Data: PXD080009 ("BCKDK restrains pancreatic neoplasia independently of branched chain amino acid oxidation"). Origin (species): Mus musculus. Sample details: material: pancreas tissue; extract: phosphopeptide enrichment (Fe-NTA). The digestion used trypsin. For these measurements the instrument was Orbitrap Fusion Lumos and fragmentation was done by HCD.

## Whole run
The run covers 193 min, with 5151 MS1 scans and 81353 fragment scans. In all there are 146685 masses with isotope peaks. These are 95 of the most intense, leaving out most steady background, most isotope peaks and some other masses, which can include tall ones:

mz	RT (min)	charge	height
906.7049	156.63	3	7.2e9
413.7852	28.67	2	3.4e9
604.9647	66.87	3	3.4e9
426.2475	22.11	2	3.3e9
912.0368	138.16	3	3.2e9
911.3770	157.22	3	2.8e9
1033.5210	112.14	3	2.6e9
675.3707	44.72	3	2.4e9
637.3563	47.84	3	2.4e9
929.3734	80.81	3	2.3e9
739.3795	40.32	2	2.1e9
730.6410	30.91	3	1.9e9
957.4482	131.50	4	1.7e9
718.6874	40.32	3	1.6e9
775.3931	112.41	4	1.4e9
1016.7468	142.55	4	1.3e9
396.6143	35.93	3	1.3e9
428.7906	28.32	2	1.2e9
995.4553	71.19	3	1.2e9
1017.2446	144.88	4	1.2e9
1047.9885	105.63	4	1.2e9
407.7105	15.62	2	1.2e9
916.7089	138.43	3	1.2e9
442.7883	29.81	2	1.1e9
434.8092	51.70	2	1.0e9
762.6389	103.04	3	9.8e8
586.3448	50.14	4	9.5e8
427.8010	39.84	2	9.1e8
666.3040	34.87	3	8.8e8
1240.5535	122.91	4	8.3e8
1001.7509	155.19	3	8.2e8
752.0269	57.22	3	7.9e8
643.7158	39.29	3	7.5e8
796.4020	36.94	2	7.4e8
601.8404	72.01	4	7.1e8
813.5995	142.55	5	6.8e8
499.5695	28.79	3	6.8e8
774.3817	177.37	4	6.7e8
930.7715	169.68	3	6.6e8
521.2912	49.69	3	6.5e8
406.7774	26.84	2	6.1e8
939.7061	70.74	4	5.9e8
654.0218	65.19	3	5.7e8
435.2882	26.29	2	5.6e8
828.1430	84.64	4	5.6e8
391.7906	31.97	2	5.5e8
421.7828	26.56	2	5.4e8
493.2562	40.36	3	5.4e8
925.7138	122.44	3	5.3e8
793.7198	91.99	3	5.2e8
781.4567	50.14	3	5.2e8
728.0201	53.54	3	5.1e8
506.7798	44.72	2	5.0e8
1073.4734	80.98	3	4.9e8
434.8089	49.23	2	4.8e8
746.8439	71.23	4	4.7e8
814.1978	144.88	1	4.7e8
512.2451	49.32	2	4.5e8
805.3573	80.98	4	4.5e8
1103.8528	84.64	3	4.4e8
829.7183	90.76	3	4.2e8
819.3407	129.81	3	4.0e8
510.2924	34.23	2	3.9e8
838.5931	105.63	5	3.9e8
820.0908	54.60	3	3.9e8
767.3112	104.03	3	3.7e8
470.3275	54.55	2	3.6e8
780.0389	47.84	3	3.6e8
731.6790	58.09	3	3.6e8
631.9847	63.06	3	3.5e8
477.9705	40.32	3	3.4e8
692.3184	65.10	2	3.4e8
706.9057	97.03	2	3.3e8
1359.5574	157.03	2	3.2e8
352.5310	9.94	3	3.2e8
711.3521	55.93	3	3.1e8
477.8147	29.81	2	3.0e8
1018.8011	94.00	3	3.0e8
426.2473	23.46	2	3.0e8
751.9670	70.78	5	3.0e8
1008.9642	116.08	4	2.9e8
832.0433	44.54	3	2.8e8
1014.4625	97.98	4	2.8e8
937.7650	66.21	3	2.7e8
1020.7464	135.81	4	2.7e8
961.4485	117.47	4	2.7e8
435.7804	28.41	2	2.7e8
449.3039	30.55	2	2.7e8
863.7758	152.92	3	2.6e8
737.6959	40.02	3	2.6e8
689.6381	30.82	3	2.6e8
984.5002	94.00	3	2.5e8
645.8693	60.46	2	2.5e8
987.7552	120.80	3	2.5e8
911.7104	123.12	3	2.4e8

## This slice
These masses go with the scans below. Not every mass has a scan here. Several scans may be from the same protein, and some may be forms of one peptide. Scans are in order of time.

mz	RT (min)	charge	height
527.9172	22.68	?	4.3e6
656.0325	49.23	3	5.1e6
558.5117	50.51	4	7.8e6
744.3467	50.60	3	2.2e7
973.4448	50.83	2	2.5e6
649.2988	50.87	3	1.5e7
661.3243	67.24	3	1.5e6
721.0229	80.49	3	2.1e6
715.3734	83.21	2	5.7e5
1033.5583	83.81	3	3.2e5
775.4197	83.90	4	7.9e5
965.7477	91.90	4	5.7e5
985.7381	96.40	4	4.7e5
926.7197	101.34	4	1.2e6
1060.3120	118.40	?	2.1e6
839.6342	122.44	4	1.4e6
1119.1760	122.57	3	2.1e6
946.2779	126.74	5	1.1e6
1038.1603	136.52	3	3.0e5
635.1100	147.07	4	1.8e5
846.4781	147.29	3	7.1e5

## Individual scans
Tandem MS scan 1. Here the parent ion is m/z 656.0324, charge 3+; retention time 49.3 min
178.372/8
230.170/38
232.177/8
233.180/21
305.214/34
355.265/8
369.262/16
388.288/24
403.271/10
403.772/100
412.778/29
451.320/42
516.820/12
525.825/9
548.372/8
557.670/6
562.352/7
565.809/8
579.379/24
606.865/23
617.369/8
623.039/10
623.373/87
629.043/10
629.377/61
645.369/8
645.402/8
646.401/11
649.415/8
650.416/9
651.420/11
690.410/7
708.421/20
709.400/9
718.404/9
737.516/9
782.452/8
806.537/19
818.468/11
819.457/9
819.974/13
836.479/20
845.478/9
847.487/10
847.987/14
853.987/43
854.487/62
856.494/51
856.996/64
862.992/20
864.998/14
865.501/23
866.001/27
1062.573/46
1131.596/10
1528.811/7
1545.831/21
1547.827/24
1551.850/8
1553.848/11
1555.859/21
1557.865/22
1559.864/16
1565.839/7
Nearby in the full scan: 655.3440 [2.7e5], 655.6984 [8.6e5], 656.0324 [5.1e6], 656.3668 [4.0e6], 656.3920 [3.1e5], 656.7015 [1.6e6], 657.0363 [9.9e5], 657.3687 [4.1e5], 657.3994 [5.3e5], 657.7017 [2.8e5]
Call: (tmtpro)-K(tmtpro)S(ph)PEQEQK(tmtpro)
Confidence: 99%
From: Surfeit locus protein 6 (Surf6, P70279)
Explained peaks: 451.32 (y(1)), 579.38 (y(2)), 708.42 (y(3)), 836.48 (y(4)), 1062.57 (y(6)), 737.52 (b(1)), 369.26 (b(1)++), 565.81 (b(4)++), 562.35 (y(2)-NH3), 690.41 (y(3)-H2O), 818.47 (y(4)-H2O), 819.46 (y(4)-NH3), 1131.60 (y(7)-H3PO4), 806.54 (b(2)-H3PO4), 403.77 (b(2)-H3PO4++), 516.82 (b(4)-H3PO4++), 645.37 (b(6)-H3PO4++), 709.40 (b(7)-H3PO4++), 623.37 (precursor-H3PO4+++), 305.21 (tag ion)

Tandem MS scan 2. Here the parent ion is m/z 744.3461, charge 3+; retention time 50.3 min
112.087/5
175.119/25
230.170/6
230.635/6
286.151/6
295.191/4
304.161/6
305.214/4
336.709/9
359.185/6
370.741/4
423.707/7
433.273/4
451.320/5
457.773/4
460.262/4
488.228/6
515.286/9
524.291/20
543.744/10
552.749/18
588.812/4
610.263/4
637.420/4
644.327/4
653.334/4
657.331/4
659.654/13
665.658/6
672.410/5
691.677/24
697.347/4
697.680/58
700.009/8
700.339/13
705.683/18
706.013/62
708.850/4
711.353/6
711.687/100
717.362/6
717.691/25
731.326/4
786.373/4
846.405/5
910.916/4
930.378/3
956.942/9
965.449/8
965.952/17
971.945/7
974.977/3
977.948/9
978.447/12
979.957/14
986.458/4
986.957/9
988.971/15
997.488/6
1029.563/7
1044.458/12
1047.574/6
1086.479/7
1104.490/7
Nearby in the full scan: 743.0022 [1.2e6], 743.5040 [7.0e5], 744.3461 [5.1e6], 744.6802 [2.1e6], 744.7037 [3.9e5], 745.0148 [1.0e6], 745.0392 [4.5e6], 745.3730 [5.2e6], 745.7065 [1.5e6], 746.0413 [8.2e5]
Call: (tmtpro)-QRT(ph)LEDEEEQERER
Confidence: 99%
From: Ladinin-1 (Lad1, P57016)
Explained peaks: 175.12 (y(1)), 304.16 (y(2)), 460.26 (y(3)), 230.64 (y(3)++), 717.36 (y(5)), 359.19 (y(5)++), 846.41 (y(6)), 423.71 (y(6)++), 488.23 (y(7)++), 1104.49 (y(8)), 552.75 (y(8)++), 610.26 (y(9)++), 731.33 (y(11)++), 433.27 (b(1)), 295.19 (b(2)++), 286.15 (y(2)-H2O), 700.34 (y(5)-NH3), 1086.48 (y(8)-H2O), 543.74 (y(8)-H2O++), 672.41 (b(3)-H3PO4), 336.71 (b(3)-H3PO4++), 457.77 (b(5)-H3PO4++), 1029.56 (b(6)-H3PO4), 515.29 (b(6)-H3PO4++), 644.33 (b(8)-H3PO4++), 708.85 (b(9)-H3PO4++), 711.69 (precursor-H3PO4+++), 112.09 (immonium R-NH3), 305.21 (tag ion)

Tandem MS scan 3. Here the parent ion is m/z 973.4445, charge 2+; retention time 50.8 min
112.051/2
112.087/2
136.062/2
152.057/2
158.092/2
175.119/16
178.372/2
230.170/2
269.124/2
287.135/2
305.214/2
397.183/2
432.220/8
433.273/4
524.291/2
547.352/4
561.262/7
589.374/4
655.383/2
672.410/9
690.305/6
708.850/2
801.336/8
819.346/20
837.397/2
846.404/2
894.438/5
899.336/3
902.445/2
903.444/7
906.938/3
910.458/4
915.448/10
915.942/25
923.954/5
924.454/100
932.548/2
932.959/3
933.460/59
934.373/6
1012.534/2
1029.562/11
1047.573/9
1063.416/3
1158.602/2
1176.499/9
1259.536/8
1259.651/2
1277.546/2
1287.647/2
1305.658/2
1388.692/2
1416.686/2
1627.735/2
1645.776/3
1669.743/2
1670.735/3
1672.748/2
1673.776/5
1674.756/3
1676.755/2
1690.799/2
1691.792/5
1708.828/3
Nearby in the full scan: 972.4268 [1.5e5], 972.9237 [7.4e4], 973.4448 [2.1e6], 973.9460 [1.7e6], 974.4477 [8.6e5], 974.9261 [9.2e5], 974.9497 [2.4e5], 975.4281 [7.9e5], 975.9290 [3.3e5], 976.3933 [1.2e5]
Against scan 2, this peptide measures about 285.14 Da lighter. Shared peaks include scan 2's b(1) and y(1). Shifted by that mass: that scan's y(5) to 432.22 (y(3) here), y(6) to 561.26 (y(4) here), y(8) to 819.35 (y(6) here).
Call: (tmtpro)-QRT(ph)LEDEEEQER
Confidence: 99%
From: Ladinin-1 (Lad1, P57016)
Explained peaks: 175.12 (y(1)), 432.22 (y(3)), 561.26 (y(4)), 690.31 (y(5)), 819.35 (y(6)), 934.37 (y(7)), 1063.42 (y(8)), 1176.50 (y(9)), 433.27 (b(1)), 589.37 (b(2)), 158.09 (y(1)-NH3), 287.14 (y(2)-NH3), 801.34 (y(6)-H2O), 1259.54 (y(10)-H3PO4), 672.41 (b(3)-H3PO4), 1029.56 (b(6)-H3PO4), 1158.60 (b(7)-H3PO4), 1287.65 (b(8)-H3PO4), 1416.69 (b(9)-H3PO4), 708.85 (b(9)-H3PO4++), 837.40 (b(11)-H3PO4++), 924.45 (precursor-H3PO4++), 112.09 (immonium R-NH3), 305.21 (tag ion)

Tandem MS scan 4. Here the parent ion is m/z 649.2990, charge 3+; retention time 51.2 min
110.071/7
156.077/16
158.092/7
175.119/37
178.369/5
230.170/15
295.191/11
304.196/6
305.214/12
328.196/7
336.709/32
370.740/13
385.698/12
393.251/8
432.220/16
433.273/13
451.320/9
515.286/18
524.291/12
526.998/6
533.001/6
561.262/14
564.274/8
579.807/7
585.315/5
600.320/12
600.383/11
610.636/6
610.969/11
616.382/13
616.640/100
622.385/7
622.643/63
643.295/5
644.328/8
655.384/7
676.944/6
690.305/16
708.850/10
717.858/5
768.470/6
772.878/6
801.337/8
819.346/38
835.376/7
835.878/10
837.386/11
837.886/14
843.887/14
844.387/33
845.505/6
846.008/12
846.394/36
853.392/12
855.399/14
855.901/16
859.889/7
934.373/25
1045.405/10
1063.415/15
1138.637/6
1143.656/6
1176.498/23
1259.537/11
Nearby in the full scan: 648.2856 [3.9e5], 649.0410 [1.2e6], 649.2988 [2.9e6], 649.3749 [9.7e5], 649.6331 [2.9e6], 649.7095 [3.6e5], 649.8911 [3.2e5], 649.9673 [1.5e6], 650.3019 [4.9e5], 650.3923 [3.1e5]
The same neutral mass as scan 3, at another charge and at about the same time. The peaks in common include that scan's y(1), y(3), y(4), y(5), y(6), y(7), y(8) and y(9).
Call: (tmtpro)-QRT(ph)LEDEEEQER
Confidence: 99%
From: Ladinin-1 (Lad1, P57016)
Explained peaks: 175.12 (y(1)), 432.22 (y(3)), 561.26 (y(4)), 690.31 (y(5)), 819.35 (y(6)), 934.37 (y(7)), 1063.42 (y(8)), 1176.50 (y(9)), 433.27 (b(1)), 295.19 (b(2)++), 385.70 (b(3)++), 564.27 (b(6)++), 158.09 (y(1)-NH3), 801.34 (y(6)-H2O), 1045.41 (y(8)-H2O), 1259.54 (y(10)-H3PO4), 336.71 (b(3)-H3PO4++), 393.25 (b(4)-H3PO4++), 515.29 (b(6)-H3PO4++), 579.81 (b(7)-H3PO4++), 644.33 (b(8)-H3PO4++), 708.85 (b(9)-H3PO4++), 772.88 (b(10)-H3PO4++), 616.64 (precursor-H3PO4+++), 643.30 (precursor-H2O+++), 305.21 (tag ion)

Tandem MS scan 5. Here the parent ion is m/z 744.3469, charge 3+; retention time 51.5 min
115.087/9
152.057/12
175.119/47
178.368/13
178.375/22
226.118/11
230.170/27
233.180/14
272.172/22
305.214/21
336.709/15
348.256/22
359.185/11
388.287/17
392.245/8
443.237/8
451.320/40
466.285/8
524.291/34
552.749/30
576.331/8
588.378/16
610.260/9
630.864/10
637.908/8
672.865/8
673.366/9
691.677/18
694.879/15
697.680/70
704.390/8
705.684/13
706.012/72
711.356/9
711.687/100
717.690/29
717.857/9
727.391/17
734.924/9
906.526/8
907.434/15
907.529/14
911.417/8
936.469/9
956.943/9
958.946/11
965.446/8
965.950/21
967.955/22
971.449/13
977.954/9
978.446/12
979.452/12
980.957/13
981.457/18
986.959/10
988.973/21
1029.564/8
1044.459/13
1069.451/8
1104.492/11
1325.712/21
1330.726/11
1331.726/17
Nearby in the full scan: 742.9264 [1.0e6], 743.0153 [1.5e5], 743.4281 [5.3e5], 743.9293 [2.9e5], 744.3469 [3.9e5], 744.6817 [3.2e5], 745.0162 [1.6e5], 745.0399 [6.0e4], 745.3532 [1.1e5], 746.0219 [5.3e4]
Same precursor as scan 2. The peaks in common include that scan's y(1), y(5)++, y(8), y(8)++ and y(9)++.
Call: (tmtpro)-QRT(ph)LEDEEEQERER
Confidence: 90%
From: Ladinin-1 (Lad1, P57016)
Explained peaks: 175.12 (y(1)), 359.19 (y(5)++), 1104.49 (y(8)), 552.75 (y(8)++), 610.26 (y(9)++), 443.24 (y(3)-NH3), 336.71 (b(3)-H3PO4++), 1029.56 (b(6)-H3PO4), 711.69 (precursor-H3PO4+++), 305.21 (tag ion)

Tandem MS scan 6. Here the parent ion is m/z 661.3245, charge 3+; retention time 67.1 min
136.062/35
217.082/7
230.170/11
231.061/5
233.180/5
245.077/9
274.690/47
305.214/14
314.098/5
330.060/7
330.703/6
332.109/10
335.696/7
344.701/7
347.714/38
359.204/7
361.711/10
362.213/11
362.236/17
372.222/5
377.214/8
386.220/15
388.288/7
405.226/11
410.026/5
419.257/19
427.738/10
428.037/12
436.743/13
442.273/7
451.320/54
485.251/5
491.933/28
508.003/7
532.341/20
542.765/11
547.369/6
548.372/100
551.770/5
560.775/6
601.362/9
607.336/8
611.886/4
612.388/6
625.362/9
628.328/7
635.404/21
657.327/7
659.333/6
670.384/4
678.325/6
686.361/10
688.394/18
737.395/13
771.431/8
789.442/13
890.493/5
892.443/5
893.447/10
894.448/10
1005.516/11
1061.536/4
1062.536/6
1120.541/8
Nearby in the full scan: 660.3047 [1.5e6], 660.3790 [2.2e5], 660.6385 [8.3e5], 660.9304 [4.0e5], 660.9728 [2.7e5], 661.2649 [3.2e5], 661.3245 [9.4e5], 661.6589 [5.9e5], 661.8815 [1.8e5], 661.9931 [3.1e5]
Call: (tmtpro)-NLS(ph)STTDDESPK(tmtpro)
Confidence: 70%
Close rivals: (tmtpro)-NLSS(ph)TTDDESPK(tmtpro) [25%]
From: Ladinin-1 (Lad1, P57016)
Explained peaks, assuming the first: 451.32 (y(1)), 548.37 (y(2)), 274.69 (y(2)++), 635.40 (y(3)), 419.26 (b(1)), 532.34 (b(2)), 601.36 (b(3)-H3PO4), 688.39 (b(4)-H3PO4), 789.44 (b(5)-H3PO4), 890.49 (b(6)-H3PO4), 1005.52 (b(7)-H3PO4), 1120.54 (b(8)-H3PO4), 314.10 (int. TDD-H2O), 332.11 (int. TDD), 305.21 (tag ion)

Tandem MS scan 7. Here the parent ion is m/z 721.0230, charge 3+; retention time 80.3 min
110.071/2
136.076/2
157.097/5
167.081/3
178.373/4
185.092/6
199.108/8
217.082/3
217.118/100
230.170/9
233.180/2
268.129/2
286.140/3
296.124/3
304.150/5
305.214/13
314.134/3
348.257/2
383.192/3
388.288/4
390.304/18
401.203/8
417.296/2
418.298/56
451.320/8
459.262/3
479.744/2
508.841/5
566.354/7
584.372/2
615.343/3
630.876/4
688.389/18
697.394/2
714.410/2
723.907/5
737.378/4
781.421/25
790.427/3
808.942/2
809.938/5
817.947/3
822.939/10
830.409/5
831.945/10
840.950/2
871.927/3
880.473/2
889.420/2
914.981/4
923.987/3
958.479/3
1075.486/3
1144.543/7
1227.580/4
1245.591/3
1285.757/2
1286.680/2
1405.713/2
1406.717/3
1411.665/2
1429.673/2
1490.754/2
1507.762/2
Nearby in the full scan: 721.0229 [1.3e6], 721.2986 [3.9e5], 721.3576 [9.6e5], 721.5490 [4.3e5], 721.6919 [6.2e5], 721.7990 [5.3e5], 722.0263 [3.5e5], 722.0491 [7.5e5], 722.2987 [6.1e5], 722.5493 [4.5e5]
Call: (tmtpro)-IPS(ph)K(tmtpro)DEDADTPSPT
Confidence: 99%
From: Ladinin-1 (Lad1, P57016)
Explained peaks: 217.12 (y(2)), 304.15 (y(3)), 401.20 (y(4)), 418.30 (b(1)), 615.34 (b(5)++), 737.38 (b(7)++), 830.41 (b(9)++), 199.11 (y(2)-H2O), 286.14 (y(3)-H2O), 383.19 (y(4)-H2O), 584.37 (b(3)-H3PO4), 508.84 (b(4)-H3PO4++), 566.35 (b(5)-H3PO4++), 630.88 (b(6)-H3PO4++), 688.39 (b(7)-H3PO4++), 723.91 (b(8)-H3PO4++), 781.42 (b(9)-H3PO4++), 831.95 (b(10)-H3PO4++), 871.93 (b(10)-H2O++), 880.47 (b(11)-H3PO4++), 923.99 (b(12)-H3PO4++), 390.30 (a(1)), 157.10 (int. PS-CO), 167.08 (int. PS-H2O), 185.09 (int. PS), 217.08 (int. DT), 296.12 (int. DTP-H2O), 314.13 (int. DTP), 305.21 (tag ion)

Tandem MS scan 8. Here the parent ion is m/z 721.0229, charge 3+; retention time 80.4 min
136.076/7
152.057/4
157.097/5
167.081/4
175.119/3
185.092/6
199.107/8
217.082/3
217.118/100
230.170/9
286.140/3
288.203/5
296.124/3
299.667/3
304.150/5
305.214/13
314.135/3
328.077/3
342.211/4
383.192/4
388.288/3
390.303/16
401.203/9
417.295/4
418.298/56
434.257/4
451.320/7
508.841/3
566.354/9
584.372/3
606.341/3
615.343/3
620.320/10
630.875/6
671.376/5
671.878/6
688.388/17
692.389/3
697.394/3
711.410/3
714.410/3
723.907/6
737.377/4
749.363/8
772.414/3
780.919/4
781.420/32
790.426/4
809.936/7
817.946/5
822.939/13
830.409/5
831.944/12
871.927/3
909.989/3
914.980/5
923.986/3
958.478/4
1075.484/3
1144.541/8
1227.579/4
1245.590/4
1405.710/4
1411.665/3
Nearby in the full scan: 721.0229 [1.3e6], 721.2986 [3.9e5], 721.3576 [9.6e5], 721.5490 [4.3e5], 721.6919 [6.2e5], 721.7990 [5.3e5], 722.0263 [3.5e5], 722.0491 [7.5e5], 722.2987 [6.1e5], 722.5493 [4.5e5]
The same precursor as scan 7 and at about the same time. The peaks in common include that scan's b(1), b(5)++, b(7)++, b(9)++, y(2), y(3) and y(4).
Call: (tmtpro)-IPS(ph)K(tmtpro)DEDADTPSPT
Confidence: 99%
From: Ladinin-1 (Lad1, P57016)
Explained peaks: 217.12 (y(2)), 304.15 (y(3)), 401.20 (y(4)), 418.30 (b(1)), 615.34 (b(5)++), 737.38 (b(7)++), 830.41 (b(9)++), 199.11 (y(2)-H2O), 286.14 (y(3)-H2O), 383.19 (y(4)-H2O), 584.37 (b(3)-H3PO4), 508.84 (b(4)-H3PO4++), 566.35 (b(5)-H3PO4++), 606.34 (b(5)-H2O++), 630.88 (b(6)-H3PO4++), 688.39 (b(7)-H3PO4++), 723.91 (b(8)-H3PO4++), 781.42 (b(9)-H3PO4++), 831.94 (b(10)-H3PO4++), 871.93 (b(10)-H2O++), 923.99 (b(12)-H3PO4++), 390.30 (a(1)), 157.10 (int. PS-CO), 167.08 (int. PS-H2O), 185.09 (int. PS), 217.08 (int. DT), 296.12 (int. DTP-H2O), 314.14 (int. DTP), 305.21 (tag ion)

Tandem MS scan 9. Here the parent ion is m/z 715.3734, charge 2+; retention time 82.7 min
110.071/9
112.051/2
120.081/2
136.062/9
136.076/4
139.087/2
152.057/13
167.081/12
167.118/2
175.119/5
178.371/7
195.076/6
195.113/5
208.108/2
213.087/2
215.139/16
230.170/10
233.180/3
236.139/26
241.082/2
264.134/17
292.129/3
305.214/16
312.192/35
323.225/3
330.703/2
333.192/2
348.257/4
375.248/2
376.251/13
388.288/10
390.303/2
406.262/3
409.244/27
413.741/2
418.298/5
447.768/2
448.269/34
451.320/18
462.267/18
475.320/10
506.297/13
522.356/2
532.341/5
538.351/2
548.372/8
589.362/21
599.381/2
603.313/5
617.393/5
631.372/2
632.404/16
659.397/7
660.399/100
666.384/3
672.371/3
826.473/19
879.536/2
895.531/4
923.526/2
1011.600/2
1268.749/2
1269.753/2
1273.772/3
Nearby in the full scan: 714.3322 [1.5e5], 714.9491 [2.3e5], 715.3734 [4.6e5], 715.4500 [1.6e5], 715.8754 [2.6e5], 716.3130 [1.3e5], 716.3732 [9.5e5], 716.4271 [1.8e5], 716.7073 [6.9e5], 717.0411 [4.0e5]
Call: (tmtpro)-AVGGAPS(ph)PPPPV
Confidence: 99%
From: TBC1 domain family member 10B (Tbc1d10b, Q8BHL3)
Explained peaks: 215.14 (y(2)), 312.19 (y(3)), 409.24 (y(4)), 506.30 (y(5)), 376.25 (b(1)), 475.32 (b(2)), 532.34 (b(3)), 589.36 (b(4)), 660.40 (b(5)), 672.37 (y(7)-H3PO4), 826.47 (b(7)-H3PO4), 923.53 (b(8)-H3PO4), 348.26 (a(1)), 632.40 (a(5)), 666.38 (precursor-H3PO4++), 167.12 (int. PP-CO), 195.11 (int. PP), 305.21 (tag ion)

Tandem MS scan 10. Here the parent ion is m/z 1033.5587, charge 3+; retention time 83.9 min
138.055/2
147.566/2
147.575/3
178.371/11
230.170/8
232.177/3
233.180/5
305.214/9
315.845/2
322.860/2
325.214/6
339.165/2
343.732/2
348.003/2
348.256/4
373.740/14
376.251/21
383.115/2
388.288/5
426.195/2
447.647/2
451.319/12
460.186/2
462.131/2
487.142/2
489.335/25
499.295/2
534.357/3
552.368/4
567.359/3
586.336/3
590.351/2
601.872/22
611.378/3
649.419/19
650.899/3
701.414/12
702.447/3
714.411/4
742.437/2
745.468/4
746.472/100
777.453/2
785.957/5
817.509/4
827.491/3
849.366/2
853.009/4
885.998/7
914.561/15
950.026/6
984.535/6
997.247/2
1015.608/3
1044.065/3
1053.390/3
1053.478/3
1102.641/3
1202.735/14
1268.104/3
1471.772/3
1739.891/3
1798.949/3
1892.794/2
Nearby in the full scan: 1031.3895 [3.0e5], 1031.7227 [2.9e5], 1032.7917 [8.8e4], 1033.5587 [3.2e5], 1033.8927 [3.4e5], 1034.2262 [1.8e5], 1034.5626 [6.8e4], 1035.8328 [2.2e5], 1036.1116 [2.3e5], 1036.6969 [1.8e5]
Call: (tmtpro)-ALPDK(tmtpro)S(ph)PPSSAEQSTPAPPTK(tmtpro)
Confidence: 99%
From: Ladinin-1 (Lad1, P57016)
Explained peaks: 451.32 (y(1)), 552.37 (y(2)), 649.42 (y(3)), 325.21 (y(3)++), 746.47 (y(4)), 373.74 (y(4)++), 817.51 (y(5)), 914.56 (y(6)), 1015.61 (y(7)), 1102.64 (y(8)), 1798.95 (y(15)), 376.25 (b(1)), 489.34 (b(2)), 701.41 (b(4)), 567.36 (b(5)++), 534.36 (y(2)-H2O), 1202.74 (b(6)-H3PO4), 601.87 (b(6)-H3PO4++), 742.44 (b(9)-H3PO4++), 785.96 (b(10)-H3PO4++), 886.00 (b(12)-H3PO4++), 950.03 (b(13)-H3PO4++), 1044.07 (b(15)-H3PO4++), 348.26 (a(1)), 305.21 (tag ion)

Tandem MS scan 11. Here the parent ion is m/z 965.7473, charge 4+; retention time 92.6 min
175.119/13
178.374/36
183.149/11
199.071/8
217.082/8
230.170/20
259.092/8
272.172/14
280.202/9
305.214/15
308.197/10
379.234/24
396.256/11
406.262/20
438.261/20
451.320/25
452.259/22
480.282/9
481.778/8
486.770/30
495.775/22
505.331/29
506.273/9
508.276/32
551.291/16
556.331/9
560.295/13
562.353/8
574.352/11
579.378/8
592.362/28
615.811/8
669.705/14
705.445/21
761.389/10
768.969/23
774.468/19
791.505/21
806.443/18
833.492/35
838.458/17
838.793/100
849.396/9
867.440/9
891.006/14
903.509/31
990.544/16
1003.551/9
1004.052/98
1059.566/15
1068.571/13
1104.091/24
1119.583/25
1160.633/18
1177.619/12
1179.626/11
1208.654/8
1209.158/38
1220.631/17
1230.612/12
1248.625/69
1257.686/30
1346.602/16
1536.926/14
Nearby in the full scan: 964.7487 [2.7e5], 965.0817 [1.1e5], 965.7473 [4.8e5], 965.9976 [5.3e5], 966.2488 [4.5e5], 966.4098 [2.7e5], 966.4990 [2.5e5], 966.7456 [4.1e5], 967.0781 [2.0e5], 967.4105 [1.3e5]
Call: (tmtpro)-TVSIS(ph)ESEEPPLAEPEDEPSK(tmtpro)EPSK(tmtpro)R
Confidence: 85%
Close rivals: (tmtpro)-TVSISES(ph)EEPPLAEPEDEPSK(tmtpro)EPSK(tmtpro)R [10%]
From: Cell cycle progression protein 1 (Ccpg1, Q640L3)
Explained peaks, assuming the first: 175.12 (y(1)), 791.51 (y(4)), 396.26 (y(4)++), 1536.93 (y(8)), 768.97 (y(8)++), 833.49 (y(9)++), 891.01 (y(10)++), 1004.05 (y(12)++), 669.71 (y(12)+++), 1068.57 (y(13)++), 1104.09 (y(14)++), 1160.63 (y(15)++), 1209.16 (y(16)++), 806.44 (y(16)+++), 1257.69 (y(17)++), 838.79 (y(17)+++), 406.26 (b(1)), 505.33 (b(2)), 592.36 (b(3)), 705.45 (b(4)), 1346.60 (b(9)), 452.26 (y(5)-NH3++), 1059.57 (y(13)-H2O++), 574.35 (b(3)-H2O), 774.47 (b(5)-H3PO4), 903.51 (b(6)-H3PO4), 990.54 (b(7)-H3PO4), 1119.58 (b(8)-H3PO4), 1248.63 (b(9)-H3PO4), 199.07 (int. ES-H2O), 217.08 (int. ES), 259.09 (int. EE), 308.20 (int. PPL), 379.23 (int. PPLA), 508.28 (int. PPLAE), 562.35 (int. K(tmtpro)E), 305.21 (tag ion)

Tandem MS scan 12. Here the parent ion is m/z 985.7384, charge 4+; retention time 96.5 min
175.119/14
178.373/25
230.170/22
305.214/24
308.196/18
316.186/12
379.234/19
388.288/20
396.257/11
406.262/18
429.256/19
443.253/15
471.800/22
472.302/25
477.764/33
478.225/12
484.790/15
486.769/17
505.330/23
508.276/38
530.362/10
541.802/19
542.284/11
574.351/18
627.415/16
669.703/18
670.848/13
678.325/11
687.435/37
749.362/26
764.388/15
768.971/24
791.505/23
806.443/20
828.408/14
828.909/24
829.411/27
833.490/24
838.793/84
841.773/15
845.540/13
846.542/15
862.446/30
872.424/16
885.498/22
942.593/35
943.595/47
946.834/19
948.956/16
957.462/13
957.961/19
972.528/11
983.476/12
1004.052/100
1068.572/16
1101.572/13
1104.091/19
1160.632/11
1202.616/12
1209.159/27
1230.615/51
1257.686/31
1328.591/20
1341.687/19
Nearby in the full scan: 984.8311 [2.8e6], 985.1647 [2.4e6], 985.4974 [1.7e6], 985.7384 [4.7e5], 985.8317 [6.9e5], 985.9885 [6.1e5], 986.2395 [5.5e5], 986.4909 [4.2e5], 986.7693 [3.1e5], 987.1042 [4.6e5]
Against scan 11, the neutral mass is about 79.96 Da heavier. The peaks in common include scan 11's y(12)+++, y(13)++, y(14)++, y(15)++, y(16)++, y(16)+++, y(17)++ and y(17)+++.
Call: (tmtpro)-TVS(ph)IS(ph)ESEEPPLAEPEDEPSK(tmtpro)EPSK(tmtpro)R
Confidence: 70%
Close rivals: (tmtpro)-TVS(ph)ISES(ph)EEPPLAEPEDEPSK(tmtpro)EPSK(tmtpro)R [25%]
From: Cell cycle progression protein 1 (Ccpg1, Q640L3)
Explained peaks, assuming the first: 175.12 (y(1)), 791.51 (y(4)), 396.26 (y(4)++), 768.97 (y(8)++), 833.49 (y(9)++), 1004.05 (y(12)++), 669.70 (y(12)+++), 1068.57 (y(13)++), 1104.09 (y(14)++), 1160.63 (y(15)++), 1209.16 (y(16)++), 806.44 (y(16)+++), 1257.69 (y(17)++), 838.79 (y(17)+++), 406.26 (b(1)), 505.33 (b(2)), 574.35 (b(3)-H3PO4), 687.44 (b(4)-H3PO4), 983.48 (b(6)-H3PO4), 1328.59 (b(9)-H3PO4), 308.20 (int. PPL), 379.23 (int. PPLA), 508.28 (int. PPLAE), 305.21 (tag ion)

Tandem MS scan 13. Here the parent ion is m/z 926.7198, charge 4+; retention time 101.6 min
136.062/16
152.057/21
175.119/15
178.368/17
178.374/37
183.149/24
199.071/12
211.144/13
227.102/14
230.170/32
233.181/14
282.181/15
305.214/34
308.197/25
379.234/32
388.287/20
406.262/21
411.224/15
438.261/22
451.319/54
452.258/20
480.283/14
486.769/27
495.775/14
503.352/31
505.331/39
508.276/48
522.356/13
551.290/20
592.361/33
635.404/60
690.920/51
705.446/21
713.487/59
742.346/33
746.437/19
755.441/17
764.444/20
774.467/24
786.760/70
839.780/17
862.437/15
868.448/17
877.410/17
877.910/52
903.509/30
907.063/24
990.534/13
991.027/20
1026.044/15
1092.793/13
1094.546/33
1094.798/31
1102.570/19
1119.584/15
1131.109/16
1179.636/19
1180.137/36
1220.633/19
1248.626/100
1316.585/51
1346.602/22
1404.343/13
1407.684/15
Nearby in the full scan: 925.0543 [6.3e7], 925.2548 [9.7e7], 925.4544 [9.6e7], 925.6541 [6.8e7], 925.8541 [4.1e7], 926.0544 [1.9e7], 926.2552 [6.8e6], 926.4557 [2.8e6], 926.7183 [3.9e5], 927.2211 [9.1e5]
Compared with scan 11, this peptide measures about 156.11 Da lighter. Recurring here: that scan's b(1), b(2), b(3), b(4) and b(9). Shifted by that mass, divided by the ion's charge: scan 11's y(4) to 635.40 (y(3) here), y(8)++ to 690.92 (y(7)++ here), y(9)++ to 755.44 (y(8)++ here), y(14)++ to 1026.04 (y(13)++ here), y(16)++ to 1131.11 (y(15)++ here).
Call: (tmtpro)-TVSIS(ph)ESEEPPLAEPEDEPSK(tmtpro)EPSK(tmtpro)
Confidence: 95%
From: Cell cycle progression protein 1 (Ccpg1, Q640L3)
Explained peaks: 451.32 (y(1)), 635.40 (y(3)), 764.44 (y(4)), 690.92 (y(7)++), 755.44 (y(8)++), 1026.04 (y(13)++), 1131.11 (y(15)++), 1179.64 (y(16)++), 786.76 (y(16)+++), 406.26 (b(1)), 505.33 (b(2)), 592.36 (b(3)), 705.45 (b(4)), 1346.60 (b(9)), 746.44 (y(4)-H2O), 774.47 (b(5)-H3PO4), 903.51 (b(6)-H3PO4), 1119.58 (b(8)-H3PO4), 1248.63 (b(9)-H3PO4), 282.18 (int. PLA), 308.20 (int. PPL), 379.23 (int. PPLA), 411.22 (int. PLAE), 508.28 (int. PPLAE), 305.21 (tag ion), 1180.14 (y(16)++ isotope)

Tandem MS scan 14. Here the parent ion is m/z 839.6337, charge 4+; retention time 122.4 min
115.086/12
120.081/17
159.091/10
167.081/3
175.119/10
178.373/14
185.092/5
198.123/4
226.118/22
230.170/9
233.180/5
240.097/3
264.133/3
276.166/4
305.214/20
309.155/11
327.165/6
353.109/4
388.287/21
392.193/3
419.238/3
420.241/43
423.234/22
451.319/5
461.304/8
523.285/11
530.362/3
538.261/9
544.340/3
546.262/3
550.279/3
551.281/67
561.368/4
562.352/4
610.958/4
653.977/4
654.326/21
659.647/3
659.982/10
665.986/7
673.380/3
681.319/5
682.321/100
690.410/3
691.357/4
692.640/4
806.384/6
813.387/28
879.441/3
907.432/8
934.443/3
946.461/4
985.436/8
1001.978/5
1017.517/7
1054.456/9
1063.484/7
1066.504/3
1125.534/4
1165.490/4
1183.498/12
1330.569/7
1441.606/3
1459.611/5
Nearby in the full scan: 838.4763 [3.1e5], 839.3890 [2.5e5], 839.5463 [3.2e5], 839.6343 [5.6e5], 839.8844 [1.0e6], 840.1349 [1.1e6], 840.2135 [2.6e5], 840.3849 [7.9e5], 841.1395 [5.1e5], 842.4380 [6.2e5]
Call: (tmtpro)-DMMPQTTEQK(tmtpro)EFES(ph)GDFQDFTR
Confidence: 99%
From: Synergin gamma (Synrg, Q5SV85)
Explained peaks: 175.12 (y(1)), 276.17 (y(2)), 423.23 (y(3)), 538.26 (y(4)), 813.39 (y(6)), 985.44 (y(8)), 420.24 (b(1)), 551.28 (b(2)), 682.32 (b(3)), 907.43 (b(5)), 1054.46 (y(9)-H3PO4), 1183.50 (y(10)-H3PO4), 1330.57 (y(11)-H3PO4), 1459.61 (y(12)-H3PO4), 946.46 (y(13)-H3PO4++), 1125.53 (y(16)-H3PO4++), 523.29 (a(2)), 654.33 (a(3)), 879.44 (a(5)), 198.12 (int. PQ-CO), 226.12 (int. PQ), 309.16 (int. PQT-H2O), 327.17 (int. PQT), 544.34 (int. K(tmtpro)E-H2O), 561.37 (int. QK(tmtpro)), 562.35 (int. K(tmtpro)E), 690.41 (int. EQK(tmtpro)), 120.08 (immonium F), 305.21 (tag ion)

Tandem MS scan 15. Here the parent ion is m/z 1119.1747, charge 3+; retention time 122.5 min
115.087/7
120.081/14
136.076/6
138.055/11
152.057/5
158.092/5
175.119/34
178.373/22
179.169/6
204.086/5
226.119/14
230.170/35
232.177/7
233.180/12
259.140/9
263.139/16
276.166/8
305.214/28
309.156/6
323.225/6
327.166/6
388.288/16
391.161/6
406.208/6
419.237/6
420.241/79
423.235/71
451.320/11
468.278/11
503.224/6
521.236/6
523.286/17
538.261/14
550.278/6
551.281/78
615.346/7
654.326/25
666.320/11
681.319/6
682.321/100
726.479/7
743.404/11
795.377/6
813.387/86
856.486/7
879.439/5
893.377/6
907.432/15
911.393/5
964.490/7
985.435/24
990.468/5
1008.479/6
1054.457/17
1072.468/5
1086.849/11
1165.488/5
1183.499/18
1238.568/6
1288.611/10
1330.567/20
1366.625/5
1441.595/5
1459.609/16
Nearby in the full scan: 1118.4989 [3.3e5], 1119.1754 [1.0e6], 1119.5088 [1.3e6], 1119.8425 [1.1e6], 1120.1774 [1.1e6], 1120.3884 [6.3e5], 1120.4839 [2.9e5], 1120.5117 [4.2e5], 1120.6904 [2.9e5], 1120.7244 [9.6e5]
The same neutral mass as scan 14, in a different charge state and at about the same time. Shared peaks include that scan's b(3), b(5), y(1), y(2), y(3), y(4), y(6) and y(8).
Call: (tmtpro)-DMMPQTTEQK(tmtpro)EFES(ph)GDFQDFTR
Confidence: 99%
From: Synergin gamma (Synrg, Q5SV85)
Explained peaks: 175.12 (y(1)), 276.17 (y(2)), 423.24 (y(3)), 538.26 (y(4)), 666.32 (y(5)), 813.39 (y(6)), 985.44 (y(8)), 420.24 (b(1)), 551.28 (b(2)), 682.32 (b(3)), 907.43 (b(5)), 1008.48 (b(6)), 1238.57 (b(8)), 1366.63 (b(9)), 964.49 (b(11)++), 158.09 (y(1)-NH3), 259.14 (y(2)-NH3), 406.21 (y(3)-NH3), 521.24 (y(4)-NH3), 795.38 (y(6)-H2O), 911.39 (y(7)-NH3), 1054.46 (y(9)-H3PO4), 1183.50 (y(10)-H3PO4), 1330.57 (y(11)-H3PO4), 1459.61 (y(12)-H3PO4), 1288.61 (y(19)-H3PO4++), 990.47 (b(6)-H2O), 523.29 (a(2)), 654.33 (a(3)), 879.44 (a(5)), 226.12 (int. PQ), 309.16 (int. PQT-H2O), 327.17 (int. PQT), 391.16 (int. DFQ), 120.08 (immonium F), 305.21 (tag ion)

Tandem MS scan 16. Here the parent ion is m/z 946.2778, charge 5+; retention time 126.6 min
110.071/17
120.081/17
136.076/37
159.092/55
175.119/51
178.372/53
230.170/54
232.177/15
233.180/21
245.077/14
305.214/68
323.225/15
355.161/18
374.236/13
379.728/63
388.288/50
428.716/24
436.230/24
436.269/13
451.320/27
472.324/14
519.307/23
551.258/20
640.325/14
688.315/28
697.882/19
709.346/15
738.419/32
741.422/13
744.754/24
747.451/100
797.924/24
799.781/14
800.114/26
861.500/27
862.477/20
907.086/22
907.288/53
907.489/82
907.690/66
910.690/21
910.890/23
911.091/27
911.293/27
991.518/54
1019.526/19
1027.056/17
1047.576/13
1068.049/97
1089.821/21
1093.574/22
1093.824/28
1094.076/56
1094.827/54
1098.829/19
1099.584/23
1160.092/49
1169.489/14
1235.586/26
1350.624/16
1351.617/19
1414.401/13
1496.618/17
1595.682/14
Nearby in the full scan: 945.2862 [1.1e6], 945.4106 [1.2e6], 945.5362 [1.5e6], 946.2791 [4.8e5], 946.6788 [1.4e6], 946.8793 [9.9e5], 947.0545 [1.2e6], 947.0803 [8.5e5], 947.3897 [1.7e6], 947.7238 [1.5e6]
Call: (tmtpro)-S(ph)VERLPSVEEAEVSK(tmtpro)PS(ph)PPASK(tmtpro)DEDEDFQAILR
Confidence: 35%
Close rivals: (tmtpro)-S(ph)VERLPS(ph)VEEAEVSK(tmtpro)PSPPASK(tmtpro)DEDEDFQAILR [30%]; (tmtpro)-S(ph)VERLPSVEEAEVS(ph)K(tmtpro)PSPPASK(tmtpro)DEDEDFQAILR [25%]
From: Ladinin-1 (Lad1, P57016)
Explained peaks, assuming the first: 175.12 (y(1)), 472.32 (y(4)), 747.45 (y(6)), 862.48 (y(7)), 991.52 (y(8)), 1235.59 (y(10)), 1350.62 (y(11)), 1019.53 (y(15)++), 1068.05 (y(16)++), 428.72 (b(4)++), 379.73 (b(4)-H3PO4++), 436.27 (b(5)-H3PO4++), 120.08 (immonium F), 305.21 (tag ion), 1351.62 (y(11) isotope)

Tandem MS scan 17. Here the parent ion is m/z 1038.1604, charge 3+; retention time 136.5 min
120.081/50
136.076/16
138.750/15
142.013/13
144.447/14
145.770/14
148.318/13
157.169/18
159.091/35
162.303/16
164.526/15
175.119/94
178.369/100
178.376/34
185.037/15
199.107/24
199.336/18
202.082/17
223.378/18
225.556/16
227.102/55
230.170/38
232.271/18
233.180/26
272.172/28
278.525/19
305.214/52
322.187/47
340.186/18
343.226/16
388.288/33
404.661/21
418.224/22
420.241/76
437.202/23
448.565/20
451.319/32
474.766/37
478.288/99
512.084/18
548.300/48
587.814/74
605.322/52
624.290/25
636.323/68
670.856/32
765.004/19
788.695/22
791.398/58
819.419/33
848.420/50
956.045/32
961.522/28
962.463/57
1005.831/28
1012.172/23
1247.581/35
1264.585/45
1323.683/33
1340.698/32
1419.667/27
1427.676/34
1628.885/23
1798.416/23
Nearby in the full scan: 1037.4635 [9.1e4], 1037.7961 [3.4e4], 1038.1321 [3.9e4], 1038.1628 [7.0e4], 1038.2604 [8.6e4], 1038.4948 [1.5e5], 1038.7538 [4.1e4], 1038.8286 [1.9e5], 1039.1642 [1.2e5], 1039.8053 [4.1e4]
Call: (tmtpro)-DQGWGNSQSLPEAPS(ph)PELLEDFRR
Confidence: 98%
From: Microtubule organization protein AKNA (Akna, Q80VW7)
Explained peaks: 175.12 (y(1)), 478.29 (y(3)), 418.22 (y(6)++), 474.77 (y(7)++), 587.81 (y(9)++), 420.24 (b(1)), 548.30 (b(2)), 605.32 (b(3)), 791.40 (b(4)), 848.42 (b(5)), 962.46 (b(6)), 1264.59 (b(9)), 1340.70 (y(11)-H3PO4), 670.86 (y(11)-H3PO4++), 819.42 (y(14)-H3PO4++), 199.11 (int. PE-CO), 202.08 (int. NS), 227.10 (int. PE), 340.19 (int. LPE), 120.08 (immonium F), 159.09 (immonium W), 305.21 (tag ion)

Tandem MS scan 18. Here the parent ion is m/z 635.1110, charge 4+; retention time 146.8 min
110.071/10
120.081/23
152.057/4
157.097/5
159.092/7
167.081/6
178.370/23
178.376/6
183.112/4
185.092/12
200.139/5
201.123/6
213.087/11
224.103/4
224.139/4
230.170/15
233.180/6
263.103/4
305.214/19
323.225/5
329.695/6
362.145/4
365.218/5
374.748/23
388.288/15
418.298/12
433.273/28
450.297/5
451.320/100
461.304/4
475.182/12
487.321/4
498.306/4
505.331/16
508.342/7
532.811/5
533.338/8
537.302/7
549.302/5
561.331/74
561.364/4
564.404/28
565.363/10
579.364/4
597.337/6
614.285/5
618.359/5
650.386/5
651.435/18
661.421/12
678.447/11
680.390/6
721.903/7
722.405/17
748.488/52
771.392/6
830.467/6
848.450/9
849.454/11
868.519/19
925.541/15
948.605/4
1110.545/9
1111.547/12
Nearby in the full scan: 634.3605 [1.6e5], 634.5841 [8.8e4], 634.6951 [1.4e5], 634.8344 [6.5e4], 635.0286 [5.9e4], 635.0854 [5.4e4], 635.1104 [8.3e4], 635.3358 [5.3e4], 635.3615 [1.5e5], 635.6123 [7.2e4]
Call: (tmtpro)-QQPPLGPSSS(ph)LLSLPSLK(tmtpro)
Confidence: 40%
Close rivals: (tmtpro)-QQPPLGPSS(ph)SLLSLPSLK(tmtpro) [35%]; (tmtpro)-QQPPLGPS(ph)SSLLSLPSLK(tmtpro) [25%]
From: TBC1 domain family member 10B (Tbc1d10b, Q8BHL3)
Explained peaks, assuming the first: 451.32 (y(1)), 564.40 (y(2)), 651.44 (y(3)), 748.49 (y(4)), 374.75 (y(4)++), 948.61 (y(6)), 433.27 (b(1)), 561.33 (b(2)), 868.52 (b(5)), 925.54 (b(6)), 533.34 (a(2)), 157.10 (int. PS-CO), 167.08 (int. PS-H2O), 183.11 (int. LS-H2O), 185.09 (int. PS), 201.12 (int. LS), 365.22 (int. PPLG), 549.30 (int. PPLGPS), 305.21 (tag ion)

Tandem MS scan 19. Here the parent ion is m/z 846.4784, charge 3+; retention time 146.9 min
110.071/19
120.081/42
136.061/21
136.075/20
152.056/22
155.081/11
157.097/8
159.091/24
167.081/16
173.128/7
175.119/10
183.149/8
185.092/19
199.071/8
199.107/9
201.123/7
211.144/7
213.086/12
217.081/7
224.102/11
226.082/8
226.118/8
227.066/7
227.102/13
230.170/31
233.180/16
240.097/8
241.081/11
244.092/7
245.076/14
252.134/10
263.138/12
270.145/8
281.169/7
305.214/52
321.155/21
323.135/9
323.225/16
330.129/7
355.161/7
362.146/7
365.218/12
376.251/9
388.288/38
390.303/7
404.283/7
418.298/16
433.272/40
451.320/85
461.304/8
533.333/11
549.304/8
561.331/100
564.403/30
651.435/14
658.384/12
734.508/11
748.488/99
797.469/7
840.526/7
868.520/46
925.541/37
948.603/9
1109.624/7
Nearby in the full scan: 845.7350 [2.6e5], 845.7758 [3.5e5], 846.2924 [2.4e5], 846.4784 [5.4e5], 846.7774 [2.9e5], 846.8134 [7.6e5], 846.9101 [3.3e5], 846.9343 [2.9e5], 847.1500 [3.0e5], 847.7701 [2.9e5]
Call: (tmtpro)-QQPPLGPSS(ph)SLLSLPSLK(tmtpro)
Confidence: 45%
Close rivals: (tmtpro)-QQPPLGPSSS(ph)LLSLPSLK(tmtpro) [45%]
From: TBC1 domain family member 10B (Tbc1d10b, Q8BHL3)
Explained peaks, assuming the first: 451.32 (y(1)), 564.40 (y(2)), 651.44 (y(3)), 748.49 (y(4)), 948.60 (y(6)), 433.27 (b(1)), 561.33 (b(2)), 658.38 (b(3)), 868.52 (b(5)), 925.54 (b(6)), 1109.62 (b(8)), 533.33 (a(2)), 840.53 (a(5)), 155.08 (int. GP), 157.10 (int. PS-CO), 167.08 (int. PS-H2O), 173.13 (int. SL-CO), 183.15 (int. PL-CO), 185.09 (int. PS), 201.12 (int. SL), 211.14 (int. PL), 226.12 (int. QP), 365.22 (int. PPLG), 549.30 (int. PPLGPS), 305.21 (tag ion)

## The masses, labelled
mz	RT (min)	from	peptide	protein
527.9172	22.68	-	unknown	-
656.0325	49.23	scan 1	(tmtpro)-K(tmtpro)S(ph)PEQEQK(tmtpro)	Surf6
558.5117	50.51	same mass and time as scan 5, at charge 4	(tmtpro)-QRT(ph)LEDEEEQERER	Lad1
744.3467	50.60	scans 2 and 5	(tmtpro)-QRT(ph)LEDEEEQERER	Lad1
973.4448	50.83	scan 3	(tmtpro)-QRT(ph)LEDEEEQER	Lad1
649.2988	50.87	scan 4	(tmtpro)-QRT(ph)LEDEEEQER	Lad1
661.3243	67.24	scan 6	(tmtpro)-NLS(ph)STTDDESPK(tmtpro) (site uncertain)	Lad1
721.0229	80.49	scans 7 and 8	(tmtpro)-IPS(ph)K(tmtpro)DEDADTPSPT	Lad1
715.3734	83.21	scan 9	(tmtpro)-AVGGAPS(ph)PPPPV	Tbc1d10b
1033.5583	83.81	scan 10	(tmtpro)-ALPDK(tmtpro)S(ph)PPSSAEQSTPAPPTK(tmtpro)	Lad1
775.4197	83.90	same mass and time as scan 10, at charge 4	(tmtpro)-ALPDK(tmtpro)S(ph)PPSSAEQSTPAPPTK(tmtpro)	Lad1
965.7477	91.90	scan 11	(tmtpro)-TVSIS(ph)ESEEPPLAEPEDEPSK(tmtpro)EPSK(tmtpro)R (site uncertain)	Ccpg1
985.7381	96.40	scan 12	(tmtpro)-TVS(ph)IS(ph)ESEEPPLAEPEDEPSK(tmtpro)EPSK(tmtpro)R (site uncertain)	Ccpg1
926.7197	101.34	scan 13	(tmtpro)-TVSIS(ph)ESEEPPLAEPEDEPSK(tmtpro)EPSK(tmtpro)	Ccpg1
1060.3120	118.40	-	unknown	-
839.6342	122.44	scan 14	(tmtpro)-DMMPQTTEQK(tmtpro)EFES(ph)GDFQDFTR	Synrg
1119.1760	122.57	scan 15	(tmtpro)-DMMPQTTEQK(tmtpro)EFES(ph)GDFQDFTR	Synrg
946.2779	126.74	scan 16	(tmtpro)-S(ph)VERLPSVEEAEVSK(tmtpro)PS(ph)PPASK(tmtpro)DEDEDFQAILR (site uncertain)	Lad1
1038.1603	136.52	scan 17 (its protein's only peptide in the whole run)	(tmtpro)-DQGWGNSQSLPEAPS(ph)PELLEDFRR	Akna (rests on one peptide)
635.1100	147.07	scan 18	(tmtpro)-QQPPLGPSSS(ph)LLSLPSLK(tmtpro) (site uncertain)	Tbc1d10b
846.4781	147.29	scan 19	(tmtpro)-QQPPLGPSS(ph)SLLSLPSLK(tmtpro) (site uncertain)	Tbc1d10b

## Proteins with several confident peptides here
- Scans 2, 3, 4, 5, 6, 7, 8, 10 and 16: 6 peptides of Ladinin-1 (Lad1, P57016). These scans cover residues 17-30, 36-47, 56-88, 323-343 and 356-369 of its 528 residues.
- Scans 9, 18 and 19: 2 peptides of TBC1 domain family member 10B (Tbc1d10b, Q8BHL3). These scans cover residues 635-652 and 658-669 of its 798 residues.
- Scans 11, 12 and 13: 2 peptides of Cell cycle progression protein 1 (Ccpg1, Q640L3). These scans cover residues 185-210 of its 753 residues.